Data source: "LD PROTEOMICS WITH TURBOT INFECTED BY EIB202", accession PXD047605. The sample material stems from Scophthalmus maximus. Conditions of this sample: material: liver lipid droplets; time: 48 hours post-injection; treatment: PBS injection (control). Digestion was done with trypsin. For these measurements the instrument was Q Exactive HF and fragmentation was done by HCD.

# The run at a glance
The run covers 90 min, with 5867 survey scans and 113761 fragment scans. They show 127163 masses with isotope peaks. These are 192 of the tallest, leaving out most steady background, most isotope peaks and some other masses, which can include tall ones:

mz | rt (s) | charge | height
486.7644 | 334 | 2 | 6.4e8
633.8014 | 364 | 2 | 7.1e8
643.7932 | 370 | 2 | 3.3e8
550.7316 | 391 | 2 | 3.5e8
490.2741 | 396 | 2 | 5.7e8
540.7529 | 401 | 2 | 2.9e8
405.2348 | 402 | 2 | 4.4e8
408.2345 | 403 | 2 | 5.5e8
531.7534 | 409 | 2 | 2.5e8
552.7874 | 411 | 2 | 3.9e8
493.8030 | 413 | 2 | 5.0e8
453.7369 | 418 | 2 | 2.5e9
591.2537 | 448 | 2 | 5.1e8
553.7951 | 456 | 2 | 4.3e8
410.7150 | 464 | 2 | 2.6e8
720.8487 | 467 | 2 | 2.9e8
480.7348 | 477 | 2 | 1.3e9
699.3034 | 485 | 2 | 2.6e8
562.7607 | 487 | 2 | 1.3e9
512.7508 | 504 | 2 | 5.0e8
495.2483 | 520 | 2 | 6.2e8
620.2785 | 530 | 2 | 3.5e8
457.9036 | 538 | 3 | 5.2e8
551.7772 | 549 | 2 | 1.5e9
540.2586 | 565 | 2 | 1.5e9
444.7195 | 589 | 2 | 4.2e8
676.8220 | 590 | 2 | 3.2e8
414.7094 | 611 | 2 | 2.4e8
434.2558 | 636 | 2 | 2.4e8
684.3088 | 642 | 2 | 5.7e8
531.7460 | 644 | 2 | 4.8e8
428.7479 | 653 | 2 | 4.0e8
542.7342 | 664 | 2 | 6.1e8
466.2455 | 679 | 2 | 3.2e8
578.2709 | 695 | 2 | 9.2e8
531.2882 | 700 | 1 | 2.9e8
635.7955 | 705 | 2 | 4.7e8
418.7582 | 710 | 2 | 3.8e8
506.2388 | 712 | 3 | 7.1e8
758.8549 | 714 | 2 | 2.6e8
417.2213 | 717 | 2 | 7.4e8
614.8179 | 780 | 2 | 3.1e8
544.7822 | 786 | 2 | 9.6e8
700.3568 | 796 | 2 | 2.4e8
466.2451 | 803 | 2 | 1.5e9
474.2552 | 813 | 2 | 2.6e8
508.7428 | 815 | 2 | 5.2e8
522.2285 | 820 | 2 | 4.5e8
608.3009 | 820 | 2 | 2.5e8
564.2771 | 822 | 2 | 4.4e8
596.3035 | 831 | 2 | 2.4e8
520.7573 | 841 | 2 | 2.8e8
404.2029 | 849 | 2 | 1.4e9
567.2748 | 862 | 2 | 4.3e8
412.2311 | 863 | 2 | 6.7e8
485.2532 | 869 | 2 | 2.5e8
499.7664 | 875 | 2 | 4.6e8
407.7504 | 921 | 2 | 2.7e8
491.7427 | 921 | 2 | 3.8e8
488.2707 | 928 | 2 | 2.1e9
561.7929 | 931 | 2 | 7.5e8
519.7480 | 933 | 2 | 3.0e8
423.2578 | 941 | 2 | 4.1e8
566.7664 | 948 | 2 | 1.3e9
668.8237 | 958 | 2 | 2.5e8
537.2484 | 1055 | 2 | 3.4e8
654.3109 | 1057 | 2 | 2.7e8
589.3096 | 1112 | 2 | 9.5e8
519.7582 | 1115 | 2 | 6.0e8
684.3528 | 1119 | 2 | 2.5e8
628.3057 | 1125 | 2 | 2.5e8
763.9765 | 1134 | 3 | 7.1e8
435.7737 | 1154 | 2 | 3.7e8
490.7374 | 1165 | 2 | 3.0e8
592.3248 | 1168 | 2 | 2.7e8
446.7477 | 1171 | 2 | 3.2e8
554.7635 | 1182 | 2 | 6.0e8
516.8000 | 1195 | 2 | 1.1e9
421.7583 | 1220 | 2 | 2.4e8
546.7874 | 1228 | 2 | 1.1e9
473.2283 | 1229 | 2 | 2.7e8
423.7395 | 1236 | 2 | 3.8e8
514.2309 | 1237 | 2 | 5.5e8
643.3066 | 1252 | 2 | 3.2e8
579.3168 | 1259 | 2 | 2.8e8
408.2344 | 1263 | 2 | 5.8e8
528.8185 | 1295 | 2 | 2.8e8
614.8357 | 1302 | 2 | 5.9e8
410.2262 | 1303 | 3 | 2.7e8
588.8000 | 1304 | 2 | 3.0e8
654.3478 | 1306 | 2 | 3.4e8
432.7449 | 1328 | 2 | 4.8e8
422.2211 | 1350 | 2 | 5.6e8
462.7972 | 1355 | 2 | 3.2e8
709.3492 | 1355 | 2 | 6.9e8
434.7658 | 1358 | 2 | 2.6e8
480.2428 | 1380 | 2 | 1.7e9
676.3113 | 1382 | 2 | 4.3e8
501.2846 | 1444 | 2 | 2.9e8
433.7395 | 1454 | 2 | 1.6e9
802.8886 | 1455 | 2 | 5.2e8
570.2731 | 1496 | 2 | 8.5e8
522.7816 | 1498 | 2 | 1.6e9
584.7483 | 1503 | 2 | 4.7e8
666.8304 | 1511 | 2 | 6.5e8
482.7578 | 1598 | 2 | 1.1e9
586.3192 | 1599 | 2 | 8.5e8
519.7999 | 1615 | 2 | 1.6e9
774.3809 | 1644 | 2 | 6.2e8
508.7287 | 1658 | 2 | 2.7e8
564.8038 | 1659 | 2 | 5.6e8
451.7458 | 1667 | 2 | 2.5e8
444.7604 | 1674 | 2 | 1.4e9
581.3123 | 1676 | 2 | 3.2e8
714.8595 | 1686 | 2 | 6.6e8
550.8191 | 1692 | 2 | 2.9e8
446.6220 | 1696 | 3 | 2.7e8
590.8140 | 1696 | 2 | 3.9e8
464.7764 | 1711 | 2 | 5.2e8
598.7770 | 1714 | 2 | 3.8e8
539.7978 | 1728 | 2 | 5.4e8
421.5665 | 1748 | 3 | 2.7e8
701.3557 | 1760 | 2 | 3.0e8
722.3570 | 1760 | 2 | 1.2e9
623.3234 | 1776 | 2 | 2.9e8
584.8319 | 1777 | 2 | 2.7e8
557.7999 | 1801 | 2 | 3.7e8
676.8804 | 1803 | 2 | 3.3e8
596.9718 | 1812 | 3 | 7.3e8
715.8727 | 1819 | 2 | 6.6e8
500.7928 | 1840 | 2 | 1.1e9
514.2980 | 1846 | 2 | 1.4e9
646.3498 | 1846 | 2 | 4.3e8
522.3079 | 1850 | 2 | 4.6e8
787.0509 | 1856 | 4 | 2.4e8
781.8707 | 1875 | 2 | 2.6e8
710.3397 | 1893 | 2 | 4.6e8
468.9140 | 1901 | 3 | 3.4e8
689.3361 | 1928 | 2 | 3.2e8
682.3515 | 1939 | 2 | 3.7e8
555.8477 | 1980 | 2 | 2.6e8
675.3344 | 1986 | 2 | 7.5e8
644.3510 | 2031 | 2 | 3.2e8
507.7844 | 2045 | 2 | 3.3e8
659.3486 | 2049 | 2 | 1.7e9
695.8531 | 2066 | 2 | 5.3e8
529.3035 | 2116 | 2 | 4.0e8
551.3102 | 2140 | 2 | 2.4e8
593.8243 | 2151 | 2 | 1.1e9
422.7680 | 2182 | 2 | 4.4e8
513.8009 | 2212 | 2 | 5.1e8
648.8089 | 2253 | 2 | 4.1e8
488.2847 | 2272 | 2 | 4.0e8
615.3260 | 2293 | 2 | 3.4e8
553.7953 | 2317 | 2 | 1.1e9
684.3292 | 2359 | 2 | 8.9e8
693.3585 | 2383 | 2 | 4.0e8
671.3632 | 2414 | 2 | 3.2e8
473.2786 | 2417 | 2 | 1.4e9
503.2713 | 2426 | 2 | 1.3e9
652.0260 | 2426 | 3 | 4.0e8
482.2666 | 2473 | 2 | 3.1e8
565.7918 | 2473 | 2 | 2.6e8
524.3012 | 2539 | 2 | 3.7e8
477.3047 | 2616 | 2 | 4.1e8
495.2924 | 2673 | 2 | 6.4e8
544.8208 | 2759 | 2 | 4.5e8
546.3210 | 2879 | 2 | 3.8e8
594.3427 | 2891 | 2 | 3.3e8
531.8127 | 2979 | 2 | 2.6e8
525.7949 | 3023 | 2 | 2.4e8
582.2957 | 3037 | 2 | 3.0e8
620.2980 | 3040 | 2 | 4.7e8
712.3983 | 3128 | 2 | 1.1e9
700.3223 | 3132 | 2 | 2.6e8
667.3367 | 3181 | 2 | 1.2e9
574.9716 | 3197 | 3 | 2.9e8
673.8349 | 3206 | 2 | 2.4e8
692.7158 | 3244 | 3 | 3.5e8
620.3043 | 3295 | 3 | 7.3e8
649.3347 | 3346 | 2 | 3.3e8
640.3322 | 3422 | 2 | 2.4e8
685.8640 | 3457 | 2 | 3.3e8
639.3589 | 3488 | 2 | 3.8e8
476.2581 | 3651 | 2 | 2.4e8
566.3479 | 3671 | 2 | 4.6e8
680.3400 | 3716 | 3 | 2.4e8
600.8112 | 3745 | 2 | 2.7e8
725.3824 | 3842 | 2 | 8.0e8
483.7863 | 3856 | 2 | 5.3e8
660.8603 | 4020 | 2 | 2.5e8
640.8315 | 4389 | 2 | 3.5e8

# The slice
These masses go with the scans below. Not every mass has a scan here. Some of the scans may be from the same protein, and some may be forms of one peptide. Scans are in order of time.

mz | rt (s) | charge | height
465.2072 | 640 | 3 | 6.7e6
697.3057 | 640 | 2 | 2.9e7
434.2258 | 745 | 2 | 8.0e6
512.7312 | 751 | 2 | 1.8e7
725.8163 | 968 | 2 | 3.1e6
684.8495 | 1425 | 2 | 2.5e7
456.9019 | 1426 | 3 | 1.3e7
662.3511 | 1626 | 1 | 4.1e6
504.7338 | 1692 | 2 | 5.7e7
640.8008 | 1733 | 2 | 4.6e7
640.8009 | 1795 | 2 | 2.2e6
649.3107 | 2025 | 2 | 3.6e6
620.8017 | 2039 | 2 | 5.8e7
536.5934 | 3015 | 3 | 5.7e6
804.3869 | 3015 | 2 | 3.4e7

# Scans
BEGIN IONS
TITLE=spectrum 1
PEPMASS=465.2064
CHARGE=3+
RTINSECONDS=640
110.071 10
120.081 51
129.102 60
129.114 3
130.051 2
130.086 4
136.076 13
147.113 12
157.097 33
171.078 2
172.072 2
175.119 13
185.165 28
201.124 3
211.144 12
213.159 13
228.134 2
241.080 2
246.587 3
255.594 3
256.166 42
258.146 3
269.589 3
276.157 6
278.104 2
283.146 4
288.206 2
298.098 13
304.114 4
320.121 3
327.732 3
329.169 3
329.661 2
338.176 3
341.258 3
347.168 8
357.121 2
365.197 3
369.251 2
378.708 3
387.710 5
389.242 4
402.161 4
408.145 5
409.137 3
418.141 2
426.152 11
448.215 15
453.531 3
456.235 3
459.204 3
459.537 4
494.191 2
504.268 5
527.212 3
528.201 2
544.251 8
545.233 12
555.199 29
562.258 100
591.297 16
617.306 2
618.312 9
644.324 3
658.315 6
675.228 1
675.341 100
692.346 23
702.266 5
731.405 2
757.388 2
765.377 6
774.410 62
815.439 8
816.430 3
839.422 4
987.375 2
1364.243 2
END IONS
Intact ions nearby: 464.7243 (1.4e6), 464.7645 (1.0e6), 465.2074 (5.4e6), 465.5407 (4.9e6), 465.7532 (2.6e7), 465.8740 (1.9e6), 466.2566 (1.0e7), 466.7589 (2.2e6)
Candidate: HC(+57.02)QEFTSDLEK (0.99)
Protein: a variant or close relative of Serotransferrin (F2P81_000588, A0A6A4TNT9)
Identified fragments: 147.113 (y1); 276.157 (y2); 389.242 (y3); 504.268 (y4); 591.297 (y5); 692.346 (y6); 839.422 (y7); 298.098 (b2); 426.152 (b3); 555.199 (b4); 278.104 (b4++); 702.266 (b5); 402.161 (b6++); 129.102 (y1-H2O); 130.086 (y1-NH3); 258.146 (y2-H2O); 408.145 (b3-H2O); 409.137 (b3-NH3); 269.589 (b4-NH3++); 987.375 (b8-H2O); 494.191 (b8-H2O++); 459.204 (precursor-H2O+++); 459.537 (precursor-NH3+++); 304.114 (int TSD); 418.141 (int C(+57.02)QE); 110.071 (Imm-H); 120.081 (Imm-F)
Likely also present: GVVINTGDR [z=2] - 157.097 (b2); 175.119 (y1); 256.166 (b3); 347.168 (y3); 369.251 (b4); 448.215 (y4); 562.258 (y5); 675.341 (y6); 774.410 (y7)

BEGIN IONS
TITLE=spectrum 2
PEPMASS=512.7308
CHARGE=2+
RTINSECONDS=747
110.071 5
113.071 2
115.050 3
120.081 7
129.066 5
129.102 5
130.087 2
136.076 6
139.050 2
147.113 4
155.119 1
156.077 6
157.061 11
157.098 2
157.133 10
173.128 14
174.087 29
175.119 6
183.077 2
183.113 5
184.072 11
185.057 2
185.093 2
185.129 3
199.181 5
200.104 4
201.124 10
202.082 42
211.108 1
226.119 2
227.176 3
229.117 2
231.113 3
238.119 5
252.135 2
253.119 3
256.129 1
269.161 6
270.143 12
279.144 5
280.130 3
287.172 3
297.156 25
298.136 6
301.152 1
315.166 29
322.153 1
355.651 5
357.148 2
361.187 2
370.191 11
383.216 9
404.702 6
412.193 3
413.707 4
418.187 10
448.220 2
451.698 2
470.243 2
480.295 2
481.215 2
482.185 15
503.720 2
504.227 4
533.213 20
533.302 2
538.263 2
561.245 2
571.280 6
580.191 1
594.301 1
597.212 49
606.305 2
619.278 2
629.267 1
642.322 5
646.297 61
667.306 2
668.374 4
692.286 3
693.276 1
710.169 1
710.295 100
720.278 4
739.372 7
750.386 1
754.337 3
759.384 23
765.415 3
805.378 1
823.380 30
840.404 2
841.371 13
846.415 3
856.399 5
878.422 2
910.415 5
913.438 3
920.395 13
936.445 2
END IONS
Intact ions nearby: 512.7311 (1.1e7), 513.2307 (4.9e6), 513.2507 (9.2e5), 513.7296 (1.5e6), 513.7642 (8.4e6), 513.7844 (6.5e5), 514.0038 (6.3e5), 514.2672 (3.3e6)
Candidate: NSILDC(+57.02)M(+15.99)R (0.99)
Protein: Serotransferrin (F2P81_000588, A0A6A4TNT9)
Identified fragments: 175.119 (y1); 322.153 (y2); 482.185 (y3); 597.212 (y4); 710.295 (y5); 355.651 (y5++); 823.380 (y6); 412.193 (y6++); 910.415 (y7); 202.082 (b2); 315.166 (b3); 418.187 (y3-CH4SO); 533.213 (y4-CH4SO); 580.191 (y4-NH3); 646.297 (y5-CH4SO); 692.286 (y5-H2O); 693.276 (y5-NH3); 759.384 (y6-CH4SO); 846.415 (y7-CH4SO); 184.072 (b2-H2O); 185.057 (b2-NH3); 297.156 (b3-H2O); 298.136 (b3-NH3); 174.087 (a2); 287.172 (a3); 173.128 (int SI-CO); 183.113 (int SI-H2O); 199.181 (int IL-CO); 201.124 (int SI); 227.176 (int IL); 229.117 (int LD)

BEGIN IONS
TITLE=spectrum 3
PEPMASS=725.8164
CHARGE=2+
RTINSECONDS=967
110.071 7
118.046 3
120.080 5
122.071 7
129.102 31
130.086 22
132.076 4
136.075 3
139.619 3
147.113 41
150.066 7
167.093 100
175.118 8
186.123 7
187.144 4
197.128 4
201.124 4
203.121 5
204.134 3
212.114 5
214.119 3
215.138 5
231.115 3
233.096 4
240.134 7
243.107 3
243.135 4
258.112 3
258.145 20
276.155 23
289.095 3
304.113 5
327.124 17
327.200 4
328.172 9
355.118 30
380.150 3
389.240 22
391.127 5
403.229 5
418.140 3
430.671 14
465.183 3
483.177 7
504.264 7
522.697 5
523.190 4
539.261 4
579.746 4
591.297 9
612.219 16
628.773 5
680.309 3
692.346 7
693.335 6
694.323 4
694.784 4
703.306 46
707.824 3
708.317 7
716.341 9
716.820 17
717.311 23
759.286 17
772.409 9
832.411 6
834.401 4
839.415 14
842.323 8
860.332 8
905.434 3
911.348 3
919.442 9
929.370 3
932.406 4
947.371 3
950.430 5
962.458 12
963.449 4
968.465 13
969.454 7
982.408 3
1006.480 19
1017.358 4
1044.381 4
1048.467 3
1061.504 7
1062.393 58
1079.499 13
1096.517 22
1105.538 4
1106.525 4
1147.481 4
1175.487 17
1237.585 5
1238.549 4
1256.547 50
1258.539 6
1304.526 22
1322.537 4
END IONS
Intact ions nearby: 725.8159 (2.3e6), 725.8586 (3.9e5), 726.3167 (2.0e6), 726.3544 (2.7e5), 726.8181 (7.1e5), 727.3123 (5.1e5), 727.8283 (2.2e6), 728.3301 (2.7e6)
Compared with scan 1, the neutral mass is about 57.02 Da heavier. The peaks in common include that scan's y1, y2, y3, y4, y5, y6 and y7. Shifted by that mass, divided by the ion's charge: scan 1's b2 to 355.118, b3 to 483.177, b4 to 612.219, b5 to 759.286, b6++ to 430.671.
Candidate: H(+57.02)C(+57.02)QEFTSDLEK (0.65); (+57.02)-HC(+57.02)QEFTSDLEK (0.25)
Positional isomers that this scan does not fully resolve.
Protein: a variant or close relative of Serotransferrin (F2P81_000588, A0A6A4TNT9)
Identified fragments under the best match: 147.113 (y1); 276.155 (y2); 389.240 (y3); 504.264 (y4); 591.297 (y5); 692.346 (y6); 839.415 (y7); 968.465 (y8); 1096.517 (y9); 1256.547 (y10); 628.773 (y10++); 355.118 (b2); 483.177 (b3); 612.219 (b4); 759.286 (b5); 380.150 (b5++); 860.332 (b6); 430.671 (b6++); 947.371 (b7); 1062.393 (b8); 1175.487 (b9); 1304.526 (b10); 129.102 (y1-H2O); 130.086 (y1-NH3); 258.145 (y2-H2O); 1079.499 (y9-NH3); 842.323 (b6-H2O); 465.183 (b7-H2O++); 1044.381 (b8-H2O); 522.697 (b8-H2O++); 523.190 (b8-NH3++); 167.093 (a1); 327.124 (a2); 1147.481 (a9); 717.311 (precursor-NH3++); 215.138 (int LE-CO); 243.135 (int LE); 289.095 (int C(+57.02)Q); 304.113 (int TSD); 418.140 (int C(+57.02)QE); 110.071 (Imm-H); 120.080 (Imm-F)

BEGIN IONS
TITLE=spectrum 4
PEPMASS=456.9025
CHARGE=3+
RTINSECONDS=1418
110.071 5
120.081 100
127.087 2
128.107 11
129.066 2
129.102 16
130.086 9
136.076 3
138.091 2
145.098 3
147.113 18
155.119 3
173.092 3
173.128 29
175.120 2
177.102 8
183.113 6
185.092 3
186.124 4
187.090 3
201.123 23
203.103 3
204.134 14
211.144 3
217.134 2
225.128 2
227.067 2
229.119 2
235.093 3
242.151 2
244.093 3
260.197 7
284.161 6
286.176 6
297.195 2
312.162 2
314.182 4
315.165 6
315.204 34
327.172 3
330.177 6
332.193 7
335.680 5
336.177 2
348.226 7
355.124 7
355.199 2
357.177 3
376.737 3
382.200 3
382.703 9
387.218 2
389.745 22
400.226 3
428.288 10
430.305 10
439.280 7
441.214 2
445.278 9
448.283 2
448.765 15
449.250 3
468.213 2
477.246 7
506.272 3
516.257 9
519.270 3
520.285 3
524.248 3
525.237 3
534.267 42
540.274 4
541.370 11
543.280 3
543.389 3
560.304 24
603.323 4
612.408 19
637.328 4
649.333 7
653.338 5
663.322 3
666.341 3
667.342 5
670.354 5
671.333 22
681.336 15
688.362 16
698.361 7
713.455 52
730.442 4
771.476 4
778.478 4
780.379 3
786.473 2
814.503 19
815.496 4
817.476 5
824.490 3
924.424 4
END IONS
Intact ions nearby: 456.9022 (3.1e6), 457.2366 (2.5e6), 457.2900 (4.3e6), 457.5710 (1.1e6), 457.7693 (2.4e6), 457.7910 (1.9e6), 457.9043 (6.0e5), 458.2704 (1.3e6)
Candidate: KGSGFGFQDLQGK (0.99)
Protein: Serotransferrin (F2P81_000588, A0A6A4TNT9)
Identified fragments: 147.113 (y1); 204.134 (y2); 332.193 (y3); 445.278 (y4); 560.304 (y5); 688.362 (y6); 186.124 (b2); 330.177 (b4); 477.246 (b5); 534.267 (b6); 681.336 (b7); 924.424 (b9); 129.102 (y1-H2O); 130.086 (y1-NH3); 314.182 (y3-H2O); 315.165 (y3-NH3); 543.280 (y5-NH3); 670.354 (y6-H2O); 671.333 (y6-NH3); 335.680 (y6-H2O++); 516.257 (b6-H2O); 663.322 (b7-H2O); 449.250 (a5); 506.272 (a6); 653.338 (a7); 357.177 (int QDL); 120.081 (Imm-F)

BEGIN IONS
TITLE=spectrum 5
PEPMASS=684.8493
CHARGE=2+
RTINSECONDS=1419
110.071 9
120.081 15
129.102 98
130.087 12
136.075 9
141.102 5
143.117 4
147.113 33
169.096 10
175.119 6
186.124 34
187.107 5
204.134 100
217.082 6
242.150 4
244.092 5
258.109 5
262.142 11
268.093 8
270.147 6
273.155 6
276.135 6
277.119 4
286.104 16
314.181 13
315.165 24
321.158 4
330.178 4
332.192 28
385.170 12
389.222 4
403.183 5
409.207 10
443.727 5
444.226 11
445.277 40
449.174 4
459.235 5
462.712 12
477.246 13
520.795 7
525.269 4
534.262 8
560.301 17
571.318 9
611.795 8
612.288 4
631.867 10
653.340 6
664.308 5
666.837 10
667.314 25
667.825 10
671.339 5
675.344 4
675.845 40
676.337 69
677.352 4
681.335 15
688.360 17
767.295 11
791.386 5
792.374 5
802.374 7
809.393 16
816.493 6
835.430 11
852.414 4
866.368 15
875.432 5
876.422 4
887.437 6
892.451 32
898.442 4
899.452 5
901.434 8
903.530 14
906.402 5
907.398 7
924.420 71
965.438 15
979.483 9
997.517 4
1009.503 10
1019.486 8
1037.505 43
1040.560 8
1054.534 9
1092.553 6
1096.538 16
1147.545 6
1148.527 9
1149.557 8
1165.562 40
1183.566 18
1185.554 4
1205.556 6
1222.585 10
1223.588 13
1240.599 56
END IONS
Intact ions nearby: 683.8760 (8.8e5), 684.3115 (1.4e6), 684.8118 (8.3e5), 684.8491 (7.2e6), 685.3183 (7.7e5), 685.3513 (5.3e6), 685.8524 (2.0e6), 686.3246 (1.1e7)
The same neutral mass as scan 4, at another charge and at about the same time. The peaks in common include that scan's b7, b9, y1, y2, y3, y4, y5 and y6.
Candidate: KGSGFGFQDLQGK (0.99)
Protein: Serotransferrin (F2P81_000588, A0A6A4TNT9)
Identified fragments: 147.113 (y1); 204.134 (y2); 332.192 (y3); 445.277 (y4); 560.301 (y5); 688.360 (y6); 835.430 (y7); 892.451 (y8); 1096.538 (y10); 1183.566 (y11); 1240.599 (y12); 186.124 (b2); 273.155 (b3); 330.178 (b4); 477.246 (b5); 534.262 (b6); 681.335 (b7); 809.393 (b8); 924.420 (b9); 462.712 (b9++); 1037.505 (b10); 1165.562 (b11); 1222.585 (b12); 611.795 (b12++); 129.102 (y1-H2O); 130.087 (y1-NH3); 187.107 (y2-NH3); 314.181 (y3-H2O); 315.165 (y3-NH3); 671.339 (y6-NH3); 875.432 (y8-NH3); 612.288 (y12-NH3++); 169.096 (b2-NH3); 459.235 (b5-H2O); 664.308 (b7-NH3); 791.386 (b8-H2O); 792.374 (b8-NH3); 906.402 (b9-H2O); 907.398 (b9-NH3); 1019.486 (b10-H2O); 1147.545 (b11-H2O); 1148.527 (b11-NH3); 1205.556 (b12-NH3); 653.340 (a7); 1009.503 (a10); 675.845 (precursor-H2O++); 676.337 (precursor-NH3++); 242.150 (int LQ); 244.092 (int QD); 276.135 (int FQ); 120.081 (Imm-F); 1223.588 (b12 isotope)
Likely also present: DTSVVVEM(+15.99)DNSR [z=2] - 175.119 (y1); 217.082 (b2); 403.183 (b4); 767.295 (y6); 866.368 (y7); 965.438 (y8)

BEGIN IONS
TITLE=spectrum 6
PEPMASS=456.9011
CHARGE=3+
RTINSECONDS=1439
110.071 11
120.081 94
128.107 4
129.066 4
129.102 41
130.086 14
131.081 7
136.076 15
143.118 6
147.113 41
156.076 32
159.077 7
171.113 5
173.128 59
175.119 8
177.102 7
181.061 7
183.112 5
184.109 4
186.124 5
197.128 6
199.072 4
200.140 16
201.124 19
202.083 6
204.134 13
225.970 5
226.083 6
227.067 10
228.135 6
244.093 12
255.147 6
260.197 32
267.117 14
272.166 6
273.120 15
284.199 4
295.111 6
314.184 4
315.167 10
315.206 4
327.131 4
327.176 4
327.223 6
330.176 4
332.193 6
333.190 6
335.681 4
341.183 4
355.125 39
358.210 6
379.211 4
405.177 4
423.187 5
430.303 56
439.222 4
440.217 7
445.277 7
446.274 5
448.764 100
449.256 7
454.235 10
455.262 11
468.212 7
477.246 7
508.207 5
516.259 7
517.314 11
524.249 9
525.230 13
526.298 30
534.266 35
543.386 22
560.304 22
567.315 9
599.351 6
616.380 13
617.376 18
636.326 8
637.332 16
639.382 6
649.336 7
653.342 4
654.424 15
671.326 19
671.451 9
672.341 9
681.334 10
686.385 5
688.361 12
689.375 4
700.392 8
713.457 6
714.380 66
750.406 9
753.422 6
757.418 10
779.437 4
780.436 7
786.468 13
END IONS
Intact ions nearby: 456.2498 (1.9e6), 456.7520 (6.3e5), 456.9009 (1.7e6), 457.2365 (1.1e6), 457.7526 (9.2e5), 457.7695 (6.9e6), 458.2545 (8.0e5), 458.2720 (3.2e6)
Same neutral mass as scan 5, in a different charge state and at about the same time. Shared peaks include scan 5's b6, b7, y1, y2, y3, y4, y5 and y6.
Candidate: KGSGFGFQDLQGK (0.99)
Protein: Serotransferrin (F2P81_000588, A0A6A4TNT9)
Identified fragments: 147.113 (y1); 204.134 (y2); 332.193 (y3); 445.277 (y4); 560.304 (y5); 688.361 (y6); 186.124 (b2); 330.176 (b4); 477.246 (b5); 534.266 (b6); 681.334 (b7); 129.102 (y1-H2O); 130.086 (y1-NH3); 314.184 (y3-H2O); 315.167 (y3-NH3); 335.681 (y6-H2O++); 255.147 (b3-H2O); 516.259 (b6-H2O); 653.342 (a7); 202.083 (int GSG); 120.081 (Imm-F)

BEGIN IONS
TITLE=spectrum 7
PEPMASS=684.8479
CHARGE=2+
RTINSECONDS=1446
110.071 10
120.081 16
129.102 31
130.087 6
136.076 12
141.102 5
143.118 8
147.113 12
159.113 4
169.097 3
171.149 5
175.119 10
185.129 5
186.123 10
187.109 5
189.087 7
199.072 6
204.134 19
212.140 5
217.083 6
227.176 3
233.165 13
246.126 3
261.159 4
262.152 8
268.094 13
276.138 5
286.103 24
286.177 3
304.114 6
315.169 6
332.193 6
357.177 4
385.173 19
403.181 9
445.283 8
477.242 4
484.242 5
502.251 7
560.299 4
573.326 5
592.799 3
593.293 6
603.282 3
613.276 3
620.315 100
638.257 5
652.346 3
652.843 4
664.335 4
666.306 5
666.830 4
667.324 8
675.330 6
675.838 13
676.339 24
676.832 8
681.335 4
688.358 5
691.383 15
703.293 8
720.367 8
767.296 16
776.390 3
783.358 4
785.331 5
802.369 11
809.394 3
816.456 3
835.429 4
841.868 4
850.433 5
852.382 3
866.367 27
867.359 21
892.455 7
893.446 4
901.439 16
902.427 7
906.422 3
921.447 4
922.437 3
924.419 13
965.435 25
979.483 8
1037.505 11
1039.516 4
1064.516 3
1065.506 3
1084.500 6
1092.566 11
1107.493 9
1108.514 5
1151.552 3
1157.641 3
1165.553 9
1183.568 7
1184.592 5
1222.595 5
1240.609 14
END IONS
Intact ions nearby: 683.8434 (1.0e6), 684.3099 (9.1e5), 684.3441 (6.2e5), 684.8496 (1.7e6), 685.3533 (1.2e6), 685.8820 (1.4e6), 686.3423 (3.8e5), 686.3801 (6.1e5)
Same neutral mass as scan 6, at another charge and at about the same time. The peaks in common include scan 6's b5, b7, y1, y2, y3, y4, y5 and y6.
Candidate: KGSGFGFQDLQGK (0.99)
Protein: Serotransferrin (F2P81_000588, A0A6A4TNT9)
Identified fragments: 147.113 (y1); 204.134 (y2); 332.193 (y3); 445.283 (y4); 560.299 (y5); 688.358 (y6); 835.429 (y7); 892.455 (y8); 1039.516 (y9); 1183.568 (y11); 1240.609 (y12); 186.123 (b2); 477.242 (b5); 681.335 (b7); 809.394 (b8); 924.419 (b9); 1037.505 (b10); 1165.553 (b11); 1222.595 (b12); 129.102 (y1-H2O); 130.087 (y1-NH3); 187.109 (y2-NH3); 315.169 (y3-NH3); 169.097 (b2-NH3); 906.422 (b9-H2O); 603.282 (b12-NH3++); 675.838 (precursor-H2O++); 676.339 (precursor-NH3++); 357.177 (int QDL); 120.081 (Imm-F)
Likely also present: DTSVVVEM(+15.99)DNSR [z=2] - 175.119 (y1); 217.083 (b2); 262.152 (y2); 304.114 (b3); 403.181 (b4); 502.251 (b5); 638.257 (y5); 767.296 (y6); 866.367 (y7); 965.435 (y8)

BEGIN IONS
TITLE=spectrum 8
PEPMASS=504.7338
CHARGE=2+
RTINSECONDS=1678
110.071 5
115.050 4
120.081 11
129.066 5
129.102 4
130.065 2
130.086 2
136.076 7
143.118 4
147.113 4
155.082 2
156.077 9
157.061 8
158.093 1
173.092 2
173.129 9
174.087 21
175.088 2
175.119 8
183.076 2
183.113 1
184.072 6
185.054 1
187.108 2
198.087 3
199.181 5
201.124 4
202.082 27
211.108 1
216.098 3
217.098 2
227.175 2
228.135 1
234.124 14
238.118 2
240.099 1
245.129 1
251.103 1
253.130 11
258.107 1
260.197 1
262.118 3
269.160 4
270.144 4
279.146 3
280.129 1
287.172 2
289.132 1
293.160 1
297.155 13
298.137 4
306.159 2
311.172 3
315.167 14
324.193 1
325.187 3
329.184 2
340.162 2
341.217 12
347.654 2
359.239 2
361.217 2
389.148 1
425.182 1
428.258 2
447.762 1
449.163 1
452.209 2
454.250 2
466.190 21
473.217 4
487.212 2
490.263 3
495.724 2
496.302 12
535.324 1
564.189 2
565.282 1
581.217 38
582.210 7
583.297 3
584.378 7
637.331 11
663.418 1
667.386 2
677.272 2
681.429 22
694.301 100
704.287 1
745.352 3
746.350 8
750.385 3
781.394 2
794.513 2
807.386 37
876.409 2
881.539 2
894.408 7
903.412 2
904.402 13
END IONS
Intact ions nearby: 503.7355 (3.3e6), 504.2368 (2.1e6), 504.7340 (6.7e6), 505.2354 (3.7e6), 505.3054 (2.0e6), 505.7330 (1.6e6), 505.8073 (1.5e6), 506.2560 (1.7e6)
Relative to scan 2, this peptide measures about 15.99 Da lighter. The peaks in common include that scan's b2, b3 and y1. Shifted by that mass, divided by the ion's charge: scan 2's y2 to 306.159, y3 to 466.190, y4 to 581.217, y5 to 694.301, y5++ to 347.654.
Candidate: NSILDC(+57.02)MR (0.99)
Protein: Serotransferrin (F2P81_000588, A0A6A4TNT9)
Identified fragments: 175.119 (y1); 306.159 (y2); 466.190 (y3); 581.217 (y4); 694.301 (y5); 347.654 (y5++); 807.386 (y6); 202.082 (b2); 315.167 (b3); 158.093 (y1-NH3); 289.132 (y2-NH3); 449.163 (y3-NH3); 564.189 (y4-NH3); 677.272 (y5-NH3); 876.409 (y7-H2O); 184.072 (b2-H2O); 185.054 (b2-NH3); 297.155 (b3-H2O); 298.137 (b3-NH3); 174.087 (a2); 287.172 (a3); 495.724 (precursor-H2O++); 173.129 (int SI-CO); 183.113 (int SI-H2O); 199.181 (int IL-CO); 201.124 (int SI); 227.175 (int IL); 389.148 (int LDC(+57.02))
Likely also present: QSLPPGLAVK [z=2] - 147.113 (y1); 216.098 (b2); 329.184 (b3); 584.378 (y6); 681.429 (y7); 794.513 (y8)

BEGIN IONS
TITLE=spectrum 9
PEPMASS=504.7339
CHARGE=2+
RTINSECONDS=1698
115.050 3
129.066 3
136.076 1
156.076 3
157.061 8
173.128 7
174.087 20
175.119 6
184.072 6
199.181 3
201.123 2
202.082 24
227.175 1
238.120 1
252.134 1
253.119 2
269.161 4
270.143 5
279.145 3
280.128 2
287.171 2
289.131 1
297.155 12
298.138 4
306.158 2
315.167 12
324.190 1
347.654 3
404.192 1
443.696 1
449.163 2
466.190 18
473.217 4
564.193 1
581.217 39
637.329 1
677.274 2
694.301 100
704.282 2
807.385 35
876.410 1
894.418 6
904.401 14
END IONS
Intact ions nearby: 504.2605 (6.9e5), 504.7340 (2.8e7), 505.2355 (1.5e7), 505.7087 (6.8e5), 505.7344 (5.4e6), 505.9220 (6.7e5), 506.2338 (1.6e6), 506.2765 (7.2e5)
Same precursor as scan 8 and at about the same time. Shared peaks include scan 8's b3, y1, y2, y3, y4, y5, y5++ and y6.
Candidate: NSILDC(+57.02)MR (0.99)
Protein: Serotransferrin (F2P81_000588, A0A6A4TNT9)
Identified fragments: 175.119 (y1); 306.158 (y2); 466.190 (y3); 581.217 (y4); 694.301 (y5); 347.654 (y5++); 807.385 (y6); 404.192 (y6++); 894.418 (y7); 202.082 (b2); 315.167 (b3); 289.131 (y2-NH3); 449.163 (y3-NH3); 564.193 (y4-NH3); 677.274 (y5-NH3); 876.410 (y7-H2O); 184.072 (b2-H2O); 297.155 (b3-H2O); 298.138 (b3-NH3); 174.087 (a2); 287.171 (a3); 173.128 (int SI-CO); 199.181 (int IL-CO); 201.123 (int SI); 227.175 (int IL)

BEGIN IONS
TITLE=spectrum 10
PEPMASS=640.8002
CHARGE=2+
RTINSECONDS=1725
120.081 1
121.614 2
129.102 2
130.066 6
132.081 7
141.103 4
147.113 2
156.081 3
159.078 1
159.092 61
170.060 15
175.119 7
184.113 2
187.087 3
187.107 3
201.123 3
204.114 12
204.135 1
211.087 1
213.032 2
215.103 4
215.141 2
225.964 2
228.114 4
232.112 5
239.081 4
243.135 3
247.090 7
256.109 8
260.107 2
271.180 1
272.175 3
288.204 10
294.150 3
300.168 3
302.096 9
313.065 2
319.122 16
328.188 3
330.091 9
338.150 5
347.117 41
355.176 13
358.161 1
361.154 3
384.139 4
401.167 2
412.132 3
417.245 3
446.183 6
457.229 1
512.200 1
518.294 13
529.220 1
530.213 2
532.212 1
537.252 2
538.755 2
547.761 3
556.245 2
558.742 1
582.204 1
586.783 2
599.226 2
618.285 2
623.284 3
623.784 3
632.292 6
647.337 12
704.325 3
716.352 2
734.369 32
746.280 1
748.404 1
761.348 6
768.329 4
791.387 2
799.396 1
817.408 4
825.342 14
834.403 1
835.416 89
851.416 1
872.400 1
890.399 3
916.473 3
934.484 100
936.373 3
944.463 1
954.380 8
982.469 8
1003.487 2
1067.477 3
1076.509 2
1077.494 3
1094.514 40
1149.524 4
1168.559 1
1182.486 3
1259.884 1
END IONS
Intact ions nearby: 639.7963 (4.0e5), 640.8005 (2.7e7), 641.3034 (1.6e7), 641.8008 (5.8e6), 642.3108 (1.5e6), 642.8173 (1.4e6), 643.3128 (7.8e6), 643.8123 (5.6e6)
Candidate: WC(+57.02)VTSETELR (0.99)
Protein: Serotransferrin (F2P81_000588, A0A6A4TNT9)
Identified fragments: 175.119 (y1); 288.204 (y2); 417.245 (y3); 518.294 (y4); 647.337 (y5); 734.369 (y6); 835.416 (y7); 934.484 (y8); 1094.514 (y9); 547.761 (y9++); 347.117 (b2); 446.183 (b3); 716.352 (y6-H2O); 817.408 (y7-H2O); 916.473 (y8-H2O); 1076.509 (y9-H2O); 1077.494 (y9-NH3); 538.755 (y9-H2O++); 529.220 (b4-H2O); 319.122 (a2); 632.292 (precursor-NH3++); 201.123 (int VT); 215.141 (int EL-CO); 232.112 (int C(+57.02)V-CO); 243.135 (int EL); 260.107 (int C(+57.02)V); 361.154 (int C(+57.02)VT); 159.092 (Imm-W)
Likely also present: VDIEGPDFDM(+15.99)K [z=2] - 147.113 (y1); 215.103 (b2); 294.150 (y2); 328.188 (b3); 457.229 (b4); 556.245 (y4); 825.342 (y7); 1067.477 (y9)

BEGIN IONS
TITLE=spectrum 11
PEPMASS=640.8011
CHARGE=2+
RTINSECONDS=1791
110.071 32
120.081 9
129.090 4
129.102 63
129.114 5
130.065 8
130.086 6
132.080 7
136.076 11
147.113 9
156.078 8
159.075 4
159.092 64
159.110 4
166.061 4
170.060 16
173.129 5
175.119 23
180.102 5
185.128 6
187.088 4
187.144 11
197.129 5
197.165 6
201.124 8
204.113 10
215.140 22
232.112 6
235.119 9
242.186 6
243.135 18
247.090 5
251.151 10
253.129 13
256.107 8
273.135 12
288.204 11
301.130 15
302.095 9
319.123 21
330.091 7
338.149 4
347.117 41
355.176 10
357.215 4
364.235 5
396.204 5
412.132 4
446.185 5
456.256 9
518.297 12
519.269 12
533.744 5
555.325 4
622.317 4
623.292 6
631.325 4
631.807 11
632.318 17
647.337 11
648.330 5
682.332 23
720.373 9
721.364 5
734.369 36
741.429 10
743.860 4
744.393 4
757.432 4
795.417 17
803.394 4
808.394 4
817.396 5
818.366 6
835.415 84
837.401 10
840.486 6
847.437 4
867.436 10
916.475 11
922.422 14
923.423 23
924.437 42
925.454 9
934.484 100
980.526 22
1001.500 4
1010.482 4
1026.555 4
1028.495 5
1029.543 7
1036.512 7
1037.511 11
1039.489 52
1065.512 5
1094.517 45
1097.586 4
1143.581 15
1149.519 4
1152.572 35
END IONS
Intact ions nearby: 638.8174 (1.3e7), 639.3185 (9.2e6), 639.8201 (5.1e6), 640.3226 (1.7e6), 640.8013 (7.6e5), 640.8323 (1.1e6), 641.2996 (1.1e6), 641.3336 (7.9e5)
Same precursor as scan 10. Shared peaks include that scan's y1, y2, y4, y5, y6, y7, y8 and y9.
Candidate: WC(+57.02)VTSETELR (0.99)
Protein: Serotransferrin (F2P81_000588, A0A6A4TNT9)
Identified fragments: 175.119 (y1); 288.204 (y2); 518.297 (y4); 647.337 (y5); 734.369 (y6); 835.415 (y7); 934.484 (y8); 1094.517 (y9); 347.117 (b2); 446.185 (b3); 916.475 (y8-H2O); 319.123 (a2); 129.114 (Imm-R); 159.092 (Imm-W)
Likely also present: KLDELYGTWR [z=2] - 242.186 (b2); 357.215 (b3); 519.269 (y4); 682.332 (y5); 795.417 (y6); 1039.489 (y8); 1152.572 (y9)

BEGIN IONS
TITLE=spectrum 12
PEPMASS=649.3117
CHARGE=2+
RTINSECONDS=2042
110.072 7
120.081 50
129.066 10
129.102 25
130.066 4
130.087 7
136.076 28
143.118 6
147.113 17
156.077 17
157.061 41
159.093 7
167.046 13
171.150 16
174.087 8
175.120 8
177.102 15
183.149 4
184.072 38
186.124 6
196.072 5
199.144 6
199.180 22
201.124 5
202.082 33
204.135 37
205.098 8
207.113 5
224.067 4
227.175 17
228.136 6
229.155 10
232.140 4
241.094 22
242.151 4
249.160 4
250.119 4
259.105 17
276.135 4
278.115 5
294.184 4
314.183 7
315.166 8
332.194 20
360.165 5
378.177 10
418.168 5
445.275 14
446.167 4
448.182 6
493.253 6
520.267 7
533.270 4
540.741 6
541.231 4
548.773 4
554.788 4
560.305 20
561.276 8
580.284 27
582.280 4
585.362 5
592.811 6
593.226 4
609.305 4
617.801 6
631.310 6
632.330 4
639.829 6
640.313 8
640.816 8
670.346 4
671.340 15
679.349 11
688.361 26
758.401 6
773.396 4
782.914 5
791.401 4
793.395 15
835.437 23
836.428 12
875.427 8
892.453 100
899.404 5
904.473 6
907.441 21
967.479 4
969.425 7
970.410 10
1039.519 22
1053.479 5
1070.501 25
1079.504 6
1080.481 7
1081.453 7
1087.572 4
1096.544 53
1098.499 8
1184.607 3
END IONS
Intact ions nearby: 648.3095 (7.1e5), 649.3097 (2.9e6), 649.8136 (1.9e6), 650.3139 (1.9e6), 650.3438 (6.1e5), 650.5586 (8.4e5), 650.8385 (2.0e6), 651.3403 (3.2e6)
Compared with scan 7, this peptide measures about 71.07 Da lighter. Shared peaks include scan 7's y2, y3, y4, y5, y6, y7, y8 and y9.
Candidate: (+57.02)-GSGFGFQDLQGK (0.65); something unlisted (0.35)
Protein: Serotransferrin (F2P81_000588, A0A6A4TNT9), if the peptide is right
Identified fragments: 147.113 (y1); 204.135 (y2); 332.194 (y3); 445.275 (y4); 560.305 (y5); 688.361 (y6); 835.437 (y7); 892.453 (y8); 1039.519 (y9); 520.267 (y9++); 1096.544 (y10); 548.773 (y10++); 202.082 (b2); 259.105 (b3); 129.102 (y1-H2O); 130.087 (y1-NH3); 186.124 (y2-H2O); 314.183 (y3-H2O); 315.166 (y3-NH3); 670.346 (y6-H2O); 671.340 (y6-NH3); 875.427 (y8-NH3); 1079.504 (y10-NH3); 184.072 (b2-H2O); 241.094 (b3-H2O); 174.087 (a2); 640.313 (precursor-H2O++); 177.102 (int GF-CO); 205.098 (int GF); 242.151 (int LQ); 276.135 (int FQ); 448.182 (int GFQD); 120.081 (Imm-F); 640.816 (precursor-H2O++ isotope)

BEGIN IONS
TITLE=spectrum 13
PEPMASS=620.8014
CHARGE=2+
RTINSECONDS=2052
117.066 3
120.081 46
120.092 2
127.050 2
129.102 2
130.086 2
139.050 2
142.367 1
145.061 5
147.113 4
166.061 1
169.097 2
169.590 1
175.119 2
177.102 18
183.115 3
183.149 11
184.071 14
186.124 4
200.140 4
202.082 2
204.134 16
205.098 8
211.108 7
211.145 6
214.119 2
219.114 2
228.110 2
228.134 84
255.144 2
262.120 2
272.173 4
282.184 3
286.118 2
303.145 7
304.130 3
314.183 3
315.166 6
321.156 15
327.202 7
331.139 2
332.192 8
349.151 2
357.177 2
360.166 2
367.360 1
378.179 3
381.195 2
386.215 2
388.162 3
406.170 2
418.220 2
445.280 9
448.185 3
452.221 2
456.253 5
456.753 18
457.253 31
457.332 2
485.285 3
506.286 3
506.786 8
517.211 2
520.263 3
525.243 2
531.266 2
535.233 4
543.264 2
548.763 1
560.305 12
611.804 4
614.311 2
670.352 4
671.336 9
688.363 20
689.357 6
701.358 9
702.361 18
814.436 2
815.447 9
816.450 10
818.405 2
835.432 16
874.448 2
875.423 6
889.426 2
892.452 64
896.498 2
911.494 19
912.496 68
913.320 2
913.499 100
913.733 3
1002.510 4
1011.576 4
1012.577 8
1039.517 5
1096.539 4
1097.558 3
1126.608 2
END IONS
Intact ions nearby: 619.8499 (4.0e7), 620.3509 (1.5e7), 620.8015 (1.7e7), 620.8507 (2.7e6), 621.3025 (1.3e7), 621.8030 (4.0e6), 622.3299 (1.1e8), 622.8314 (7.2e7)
Relative to scan 7, this peptide measures about 128.09 Da lighter. Recurring here: scan 7's y2, y3, y4, y5, y6, y7, y8 and y9. Shifted by that mass: scan 7's b5 to 349.151 (b4 here).
Candidate: GSGFGFQDLQGK (0.99)
Protein: Serotransferrin (F2P81_000588, A0A6A4TNT9)
Identified fragments: 147.113 (y1); 204.134 (y2); 332.192 (y3); 445.280 (y4); 560.305 (y5); 688.363 (y6); 835.432 (y7); 418.220 (y7++); 892.452 (y8); 1039.517 (y9); 520.263 (y9++); 1096.539 (y10); 145.061 (b2); 202.082 (b3); 349.151 (b4); 406.170 (b5); 129.102 (y1-H2O); 130.086 (y1-NH3); 186.124 (y2-H2O); 314.183 (y3-H2O); 315.166 (y3-NH3); 670.352 (y6-H2O); 671.336 (y6-NH3); 818.405 (y7-NH3); 874.448 (y8-H2O); 875.423 (y8-NH3); 127.050 (b2-H2O); 184.071 (b3-H2O); 331.139 (b4-H2O); 388.162 (b5-H2O); 535.233 (b6-H2O); 117.066 (a2); 321.156 (a4); 378.179 (a5); 611.804 (precursor-H2O++); 262.120 (int GFG); 357.177 (int QDL); 448.185 (int GFQD); 120.081 (Imm-F)
Likely also present: LNVPISEVNPR [z=2] - 175.119 (y1); 228.134 (b2); 272.173 (y2); 327.202 (b3); 386.215 (y3); 485.285 (y4); 701.358 (y6); 814.436 (y7); 911.494 (y8)

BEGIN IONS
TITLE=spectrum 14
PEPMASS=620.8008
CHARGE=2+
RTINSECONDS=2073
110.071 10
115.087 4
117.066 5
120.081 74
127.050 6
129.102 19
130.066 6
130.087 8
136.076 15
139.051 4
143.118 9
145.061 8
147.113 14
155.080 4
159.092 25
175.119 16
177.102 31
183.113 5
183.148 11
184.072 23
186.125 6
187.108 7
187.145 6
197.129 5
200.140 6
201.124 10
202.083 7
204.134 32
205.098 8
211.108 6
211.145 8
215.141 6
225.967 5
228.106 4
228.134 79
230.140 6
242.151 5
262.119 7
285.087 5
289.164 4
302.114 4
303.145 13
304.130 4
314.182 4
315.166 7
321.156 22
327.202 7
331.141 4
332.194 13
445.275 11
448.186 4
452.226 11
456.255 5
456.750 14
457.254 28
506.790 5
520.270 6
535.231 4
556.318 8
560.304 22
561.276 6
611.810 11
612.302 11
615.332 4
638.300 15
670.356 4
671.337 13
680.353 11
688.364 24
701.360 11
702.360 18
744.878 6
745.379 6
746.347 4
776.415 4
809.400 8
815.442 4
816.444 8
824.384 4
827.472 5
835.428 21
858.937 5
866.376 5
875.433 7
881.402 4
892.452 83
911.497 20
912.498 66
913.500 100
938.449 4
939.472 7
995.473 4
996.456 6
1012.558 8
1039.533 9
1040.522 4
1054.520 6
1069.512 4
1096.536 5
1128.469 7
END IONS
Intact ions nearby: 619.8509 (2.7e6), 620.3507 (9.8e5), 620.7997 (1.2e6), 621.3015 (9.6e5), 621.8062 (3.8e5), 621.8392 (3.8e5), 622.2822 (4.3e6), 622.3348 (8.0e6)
The same precursor as scan 13 and at about the same time. Shared peaks include scan 13's y4, y5, y6, y7, y8, y9, y9++ and y10.
Candidate: GSGFGFQDLQGK (0.99)
Protein: Serotransferrin (F2P81_000588, A0A6A4TNT9)
Identified fragments: 147.113 (y1); 204.134 (y2); 332.194 (y3); 445.275 (y4); 560.304 (y5); 688.364 (y6); 835.428 (y7); 892.452 (y8); 1039.533 (y9); 520.270 (y9++); 1096.536 (y10); 145.061 (b2); 202.083 (b3); 129.102 (y1-H2O); 130.087 (y1-NH3); 186.125 (y2-H2O); 187.108 (y2-NH3); 314.182 (y3-H2O); 315.166 (y3-NH3); 670.356 (y6-H2O); 671.337 (y6-NH3); 875.433 (y8-NH3); 127.050 (b2-H2O); 184.072 (b3-H2O); 331.141 (b4-H2O); 535.231 (b6-H2O); 117.066 (a2); 262.119 (int GFG); 448.186 (int GFQD); 120.081 (Imm-F)

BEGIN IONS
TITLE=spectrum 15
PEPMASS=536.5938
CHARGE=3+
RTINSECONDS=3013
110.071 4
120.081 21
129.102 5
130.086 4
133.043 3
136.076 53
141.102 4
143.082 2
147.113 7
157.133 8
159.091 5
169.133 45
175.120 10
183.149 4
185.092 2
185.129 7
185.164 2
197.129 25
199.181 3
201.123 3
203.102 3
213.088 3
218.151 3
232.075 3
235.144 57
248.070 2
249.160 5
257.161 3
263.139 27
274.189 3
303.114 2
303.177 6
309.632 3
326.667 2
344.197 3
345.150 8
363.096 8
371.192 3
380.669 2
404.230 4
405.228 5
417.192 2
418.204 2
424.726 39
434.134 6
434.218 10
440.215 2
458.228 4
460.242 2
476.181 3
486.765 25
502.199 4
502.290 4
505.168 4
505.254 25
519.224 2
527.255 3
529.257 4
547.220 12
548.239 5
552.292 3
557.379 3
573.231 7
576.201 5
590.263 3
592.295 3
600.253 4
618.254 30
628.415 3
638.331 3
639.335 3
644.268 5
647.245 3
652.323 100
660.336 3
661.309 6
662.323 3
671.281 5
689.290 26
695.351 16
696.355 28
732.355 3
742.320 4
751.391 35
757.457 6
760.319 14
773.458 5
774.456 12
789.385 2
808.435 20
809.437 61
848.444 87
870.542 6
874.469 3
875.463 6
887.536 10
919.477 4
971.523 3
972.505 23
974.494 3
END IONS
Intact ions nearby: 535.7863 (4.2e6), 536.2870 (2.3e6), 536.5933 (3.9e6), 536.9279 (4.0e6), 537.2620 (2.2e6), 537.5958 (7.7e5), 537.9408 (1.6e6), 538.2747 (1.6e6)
Candidate: C(+57.02)SDLAAAAPVFAC(+57.02)VR (0.99)
Protein: Serotransferrin (F2P81_000588, A0A6A4TNT9)
Identified fragments: 175.120 (y1); 274.189 (y2); 434.218 (y3); 505.254 (y4); 652.323 (y5); 326.667 (y5++); 751.391 (y6); 848.444 (y7); 424.726 (y7++); 919.477 (y8); 460.242 (y8++); 248.070 (b2); 363.096 (b3); 476.181 (b4); 547.220 (b5); 618.254 (b6); 689.290 (b7); 760.319 (b8); 257.161 (y2-NH3); 417.192 (y3-NH3); 671.281 (b7-H2O); 742.320 (b8-H2O); 133.043 (a1); 519.224 (a5); 590.263 (a6); 143.082 (int AA); 157.133 (int LA-CO); 169.133 (int PV-CO); 185.129 (int LA); 197.129 (int PV); 232.075 (int AC(+57.02)); 344.197 (int PVF); 371.192 (int DLAA); 120.081 (Imm-F)

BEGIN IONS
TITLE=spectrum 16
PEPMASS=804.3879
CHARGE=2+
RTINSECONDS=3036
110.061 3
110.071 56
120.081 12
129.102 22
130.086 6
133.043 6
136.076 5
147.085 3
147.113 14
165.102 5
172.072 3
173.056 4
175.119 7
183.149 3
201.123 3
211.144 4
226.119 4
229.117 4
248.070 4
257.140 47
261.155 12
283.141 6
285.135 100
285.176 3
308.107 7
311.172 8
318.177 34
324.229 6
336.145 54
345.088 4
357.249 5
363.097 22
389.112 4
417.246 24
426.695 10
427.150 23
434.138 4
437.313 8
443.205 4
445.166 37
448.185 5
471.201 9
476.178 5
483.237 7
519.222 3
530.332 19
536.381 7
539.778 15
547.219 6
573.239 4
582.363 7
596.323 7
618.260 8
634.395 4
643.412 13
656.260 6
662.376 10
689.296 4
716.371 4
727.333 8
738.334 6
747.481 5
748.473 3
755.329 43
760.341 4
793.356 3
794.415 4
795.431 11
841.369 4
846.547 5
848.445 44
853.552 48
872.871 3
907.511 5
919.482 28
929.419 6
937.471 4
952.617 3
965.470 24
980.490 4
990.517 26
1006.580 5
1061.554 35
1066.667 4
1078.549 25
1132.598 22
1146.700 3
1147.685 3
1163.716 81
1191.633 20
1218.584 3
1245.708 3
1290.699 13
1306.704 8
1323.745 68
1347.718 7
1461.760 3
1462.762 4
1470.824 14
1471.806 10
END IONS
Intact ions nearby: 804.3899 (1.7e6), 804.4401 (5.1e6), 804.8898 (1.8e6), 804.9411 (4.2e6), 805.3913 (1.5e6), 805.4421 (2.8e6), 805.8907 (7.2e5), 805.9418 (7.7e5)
The same neutral mass as scan 15, at another charge and at about the same time. The peaks in common include that scan's b3, b4, b5, b6, b7, y1, y7 and y8.
Candidate: C(+57.02)SDLAAAAPVFAC(+57.02)VR (0.99)
Protein: Serotransferrin (F2P81_000588, A0A6A4TNT9)
Identified fragments: 175.119 (y1); 848.445 (y7); 919.482 (y8); 990.517 (y9); 1061.554 (y10); 1132.598 (y11); 248.070 (b2); 363.097 (b3); 476.178 (b4); 547.219 (b5); 618.260 (b6); 689.296 (b7); 760.341 (b8); 345.088 (b3-H2O); 133.043 (a1); 448.185 (a4); 519.222 (a5); 120.081 (Imm-F)

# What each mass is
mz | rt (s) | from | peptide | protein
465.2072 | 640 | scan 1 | HC(+57.02)QEFTSDLEK | a variant or close relative of Serotransferrin (A0A6A4TNT9)
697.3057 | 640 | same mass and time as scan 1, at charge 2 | HC(+57.02)QEFTSDLEK | a variant or close relative of Serotransferrin (A0A6A4TNT9)
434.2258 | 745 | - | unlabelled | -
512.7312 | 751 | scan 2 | NSILDC(+57.02)M(+15.99)R | Serotransferrin (A0A6A4TNT9)
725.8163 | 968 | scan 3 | H(+57.02)C(+57.02)QEFTSDLEK (site uncertain) | a variant or close relative of Serotransferrin (A0A6A4TNT9)
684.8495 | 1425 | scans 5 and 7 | KGSGFGFQDLQGK | Serotransferrin (A0A6A4TNT9)
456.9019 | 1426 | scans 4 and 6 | KGSGFGFQDLQGK | Serotransferrin (A0A6A4TNT9)
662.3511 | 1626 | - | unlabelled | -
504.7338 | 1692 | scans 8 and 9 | NSILDC(+57.02)MR | Serotransferrin (A0A6A4TNT9)
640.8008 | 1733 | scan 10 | WC(+57.02)VTSETELR | Serotransferrin (A0A6A4TNT9)
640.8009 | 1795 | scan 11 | WC(+57.02)VTSETELR | Serotransferrin (A0A6A4TNT9)
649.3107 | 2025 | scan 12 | (+57.02)-GSGFGFQDLQGK (uncertain) | Serotransferrin (A0A6A4TNT9), if the peptide is right
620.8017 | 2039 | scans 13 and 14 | GSGFGFQDLQGK | Serotransferrin (A0A6A4TNT9)
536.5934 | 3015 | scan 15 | C(+57.02)SDLAAAAPVFAC(+57.02)VR | Serotransferrin (A0A6A4TNT9)
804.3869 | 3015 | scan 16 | C(+57.02)SDLAAAAPVFAC(+57.02)VR | Serotransferrin (A0A6A4TNT9)

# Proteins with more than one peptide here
- Scans 1, 2, 3, 4, 5, 6, 7, 8, 9, 10, 11, 13, 14, 15 and 16: 6 peptides of Serotransferrin (F2P81_000588, A0A6A4TNT9) or of its close relatives. Scan 12 may belong here too.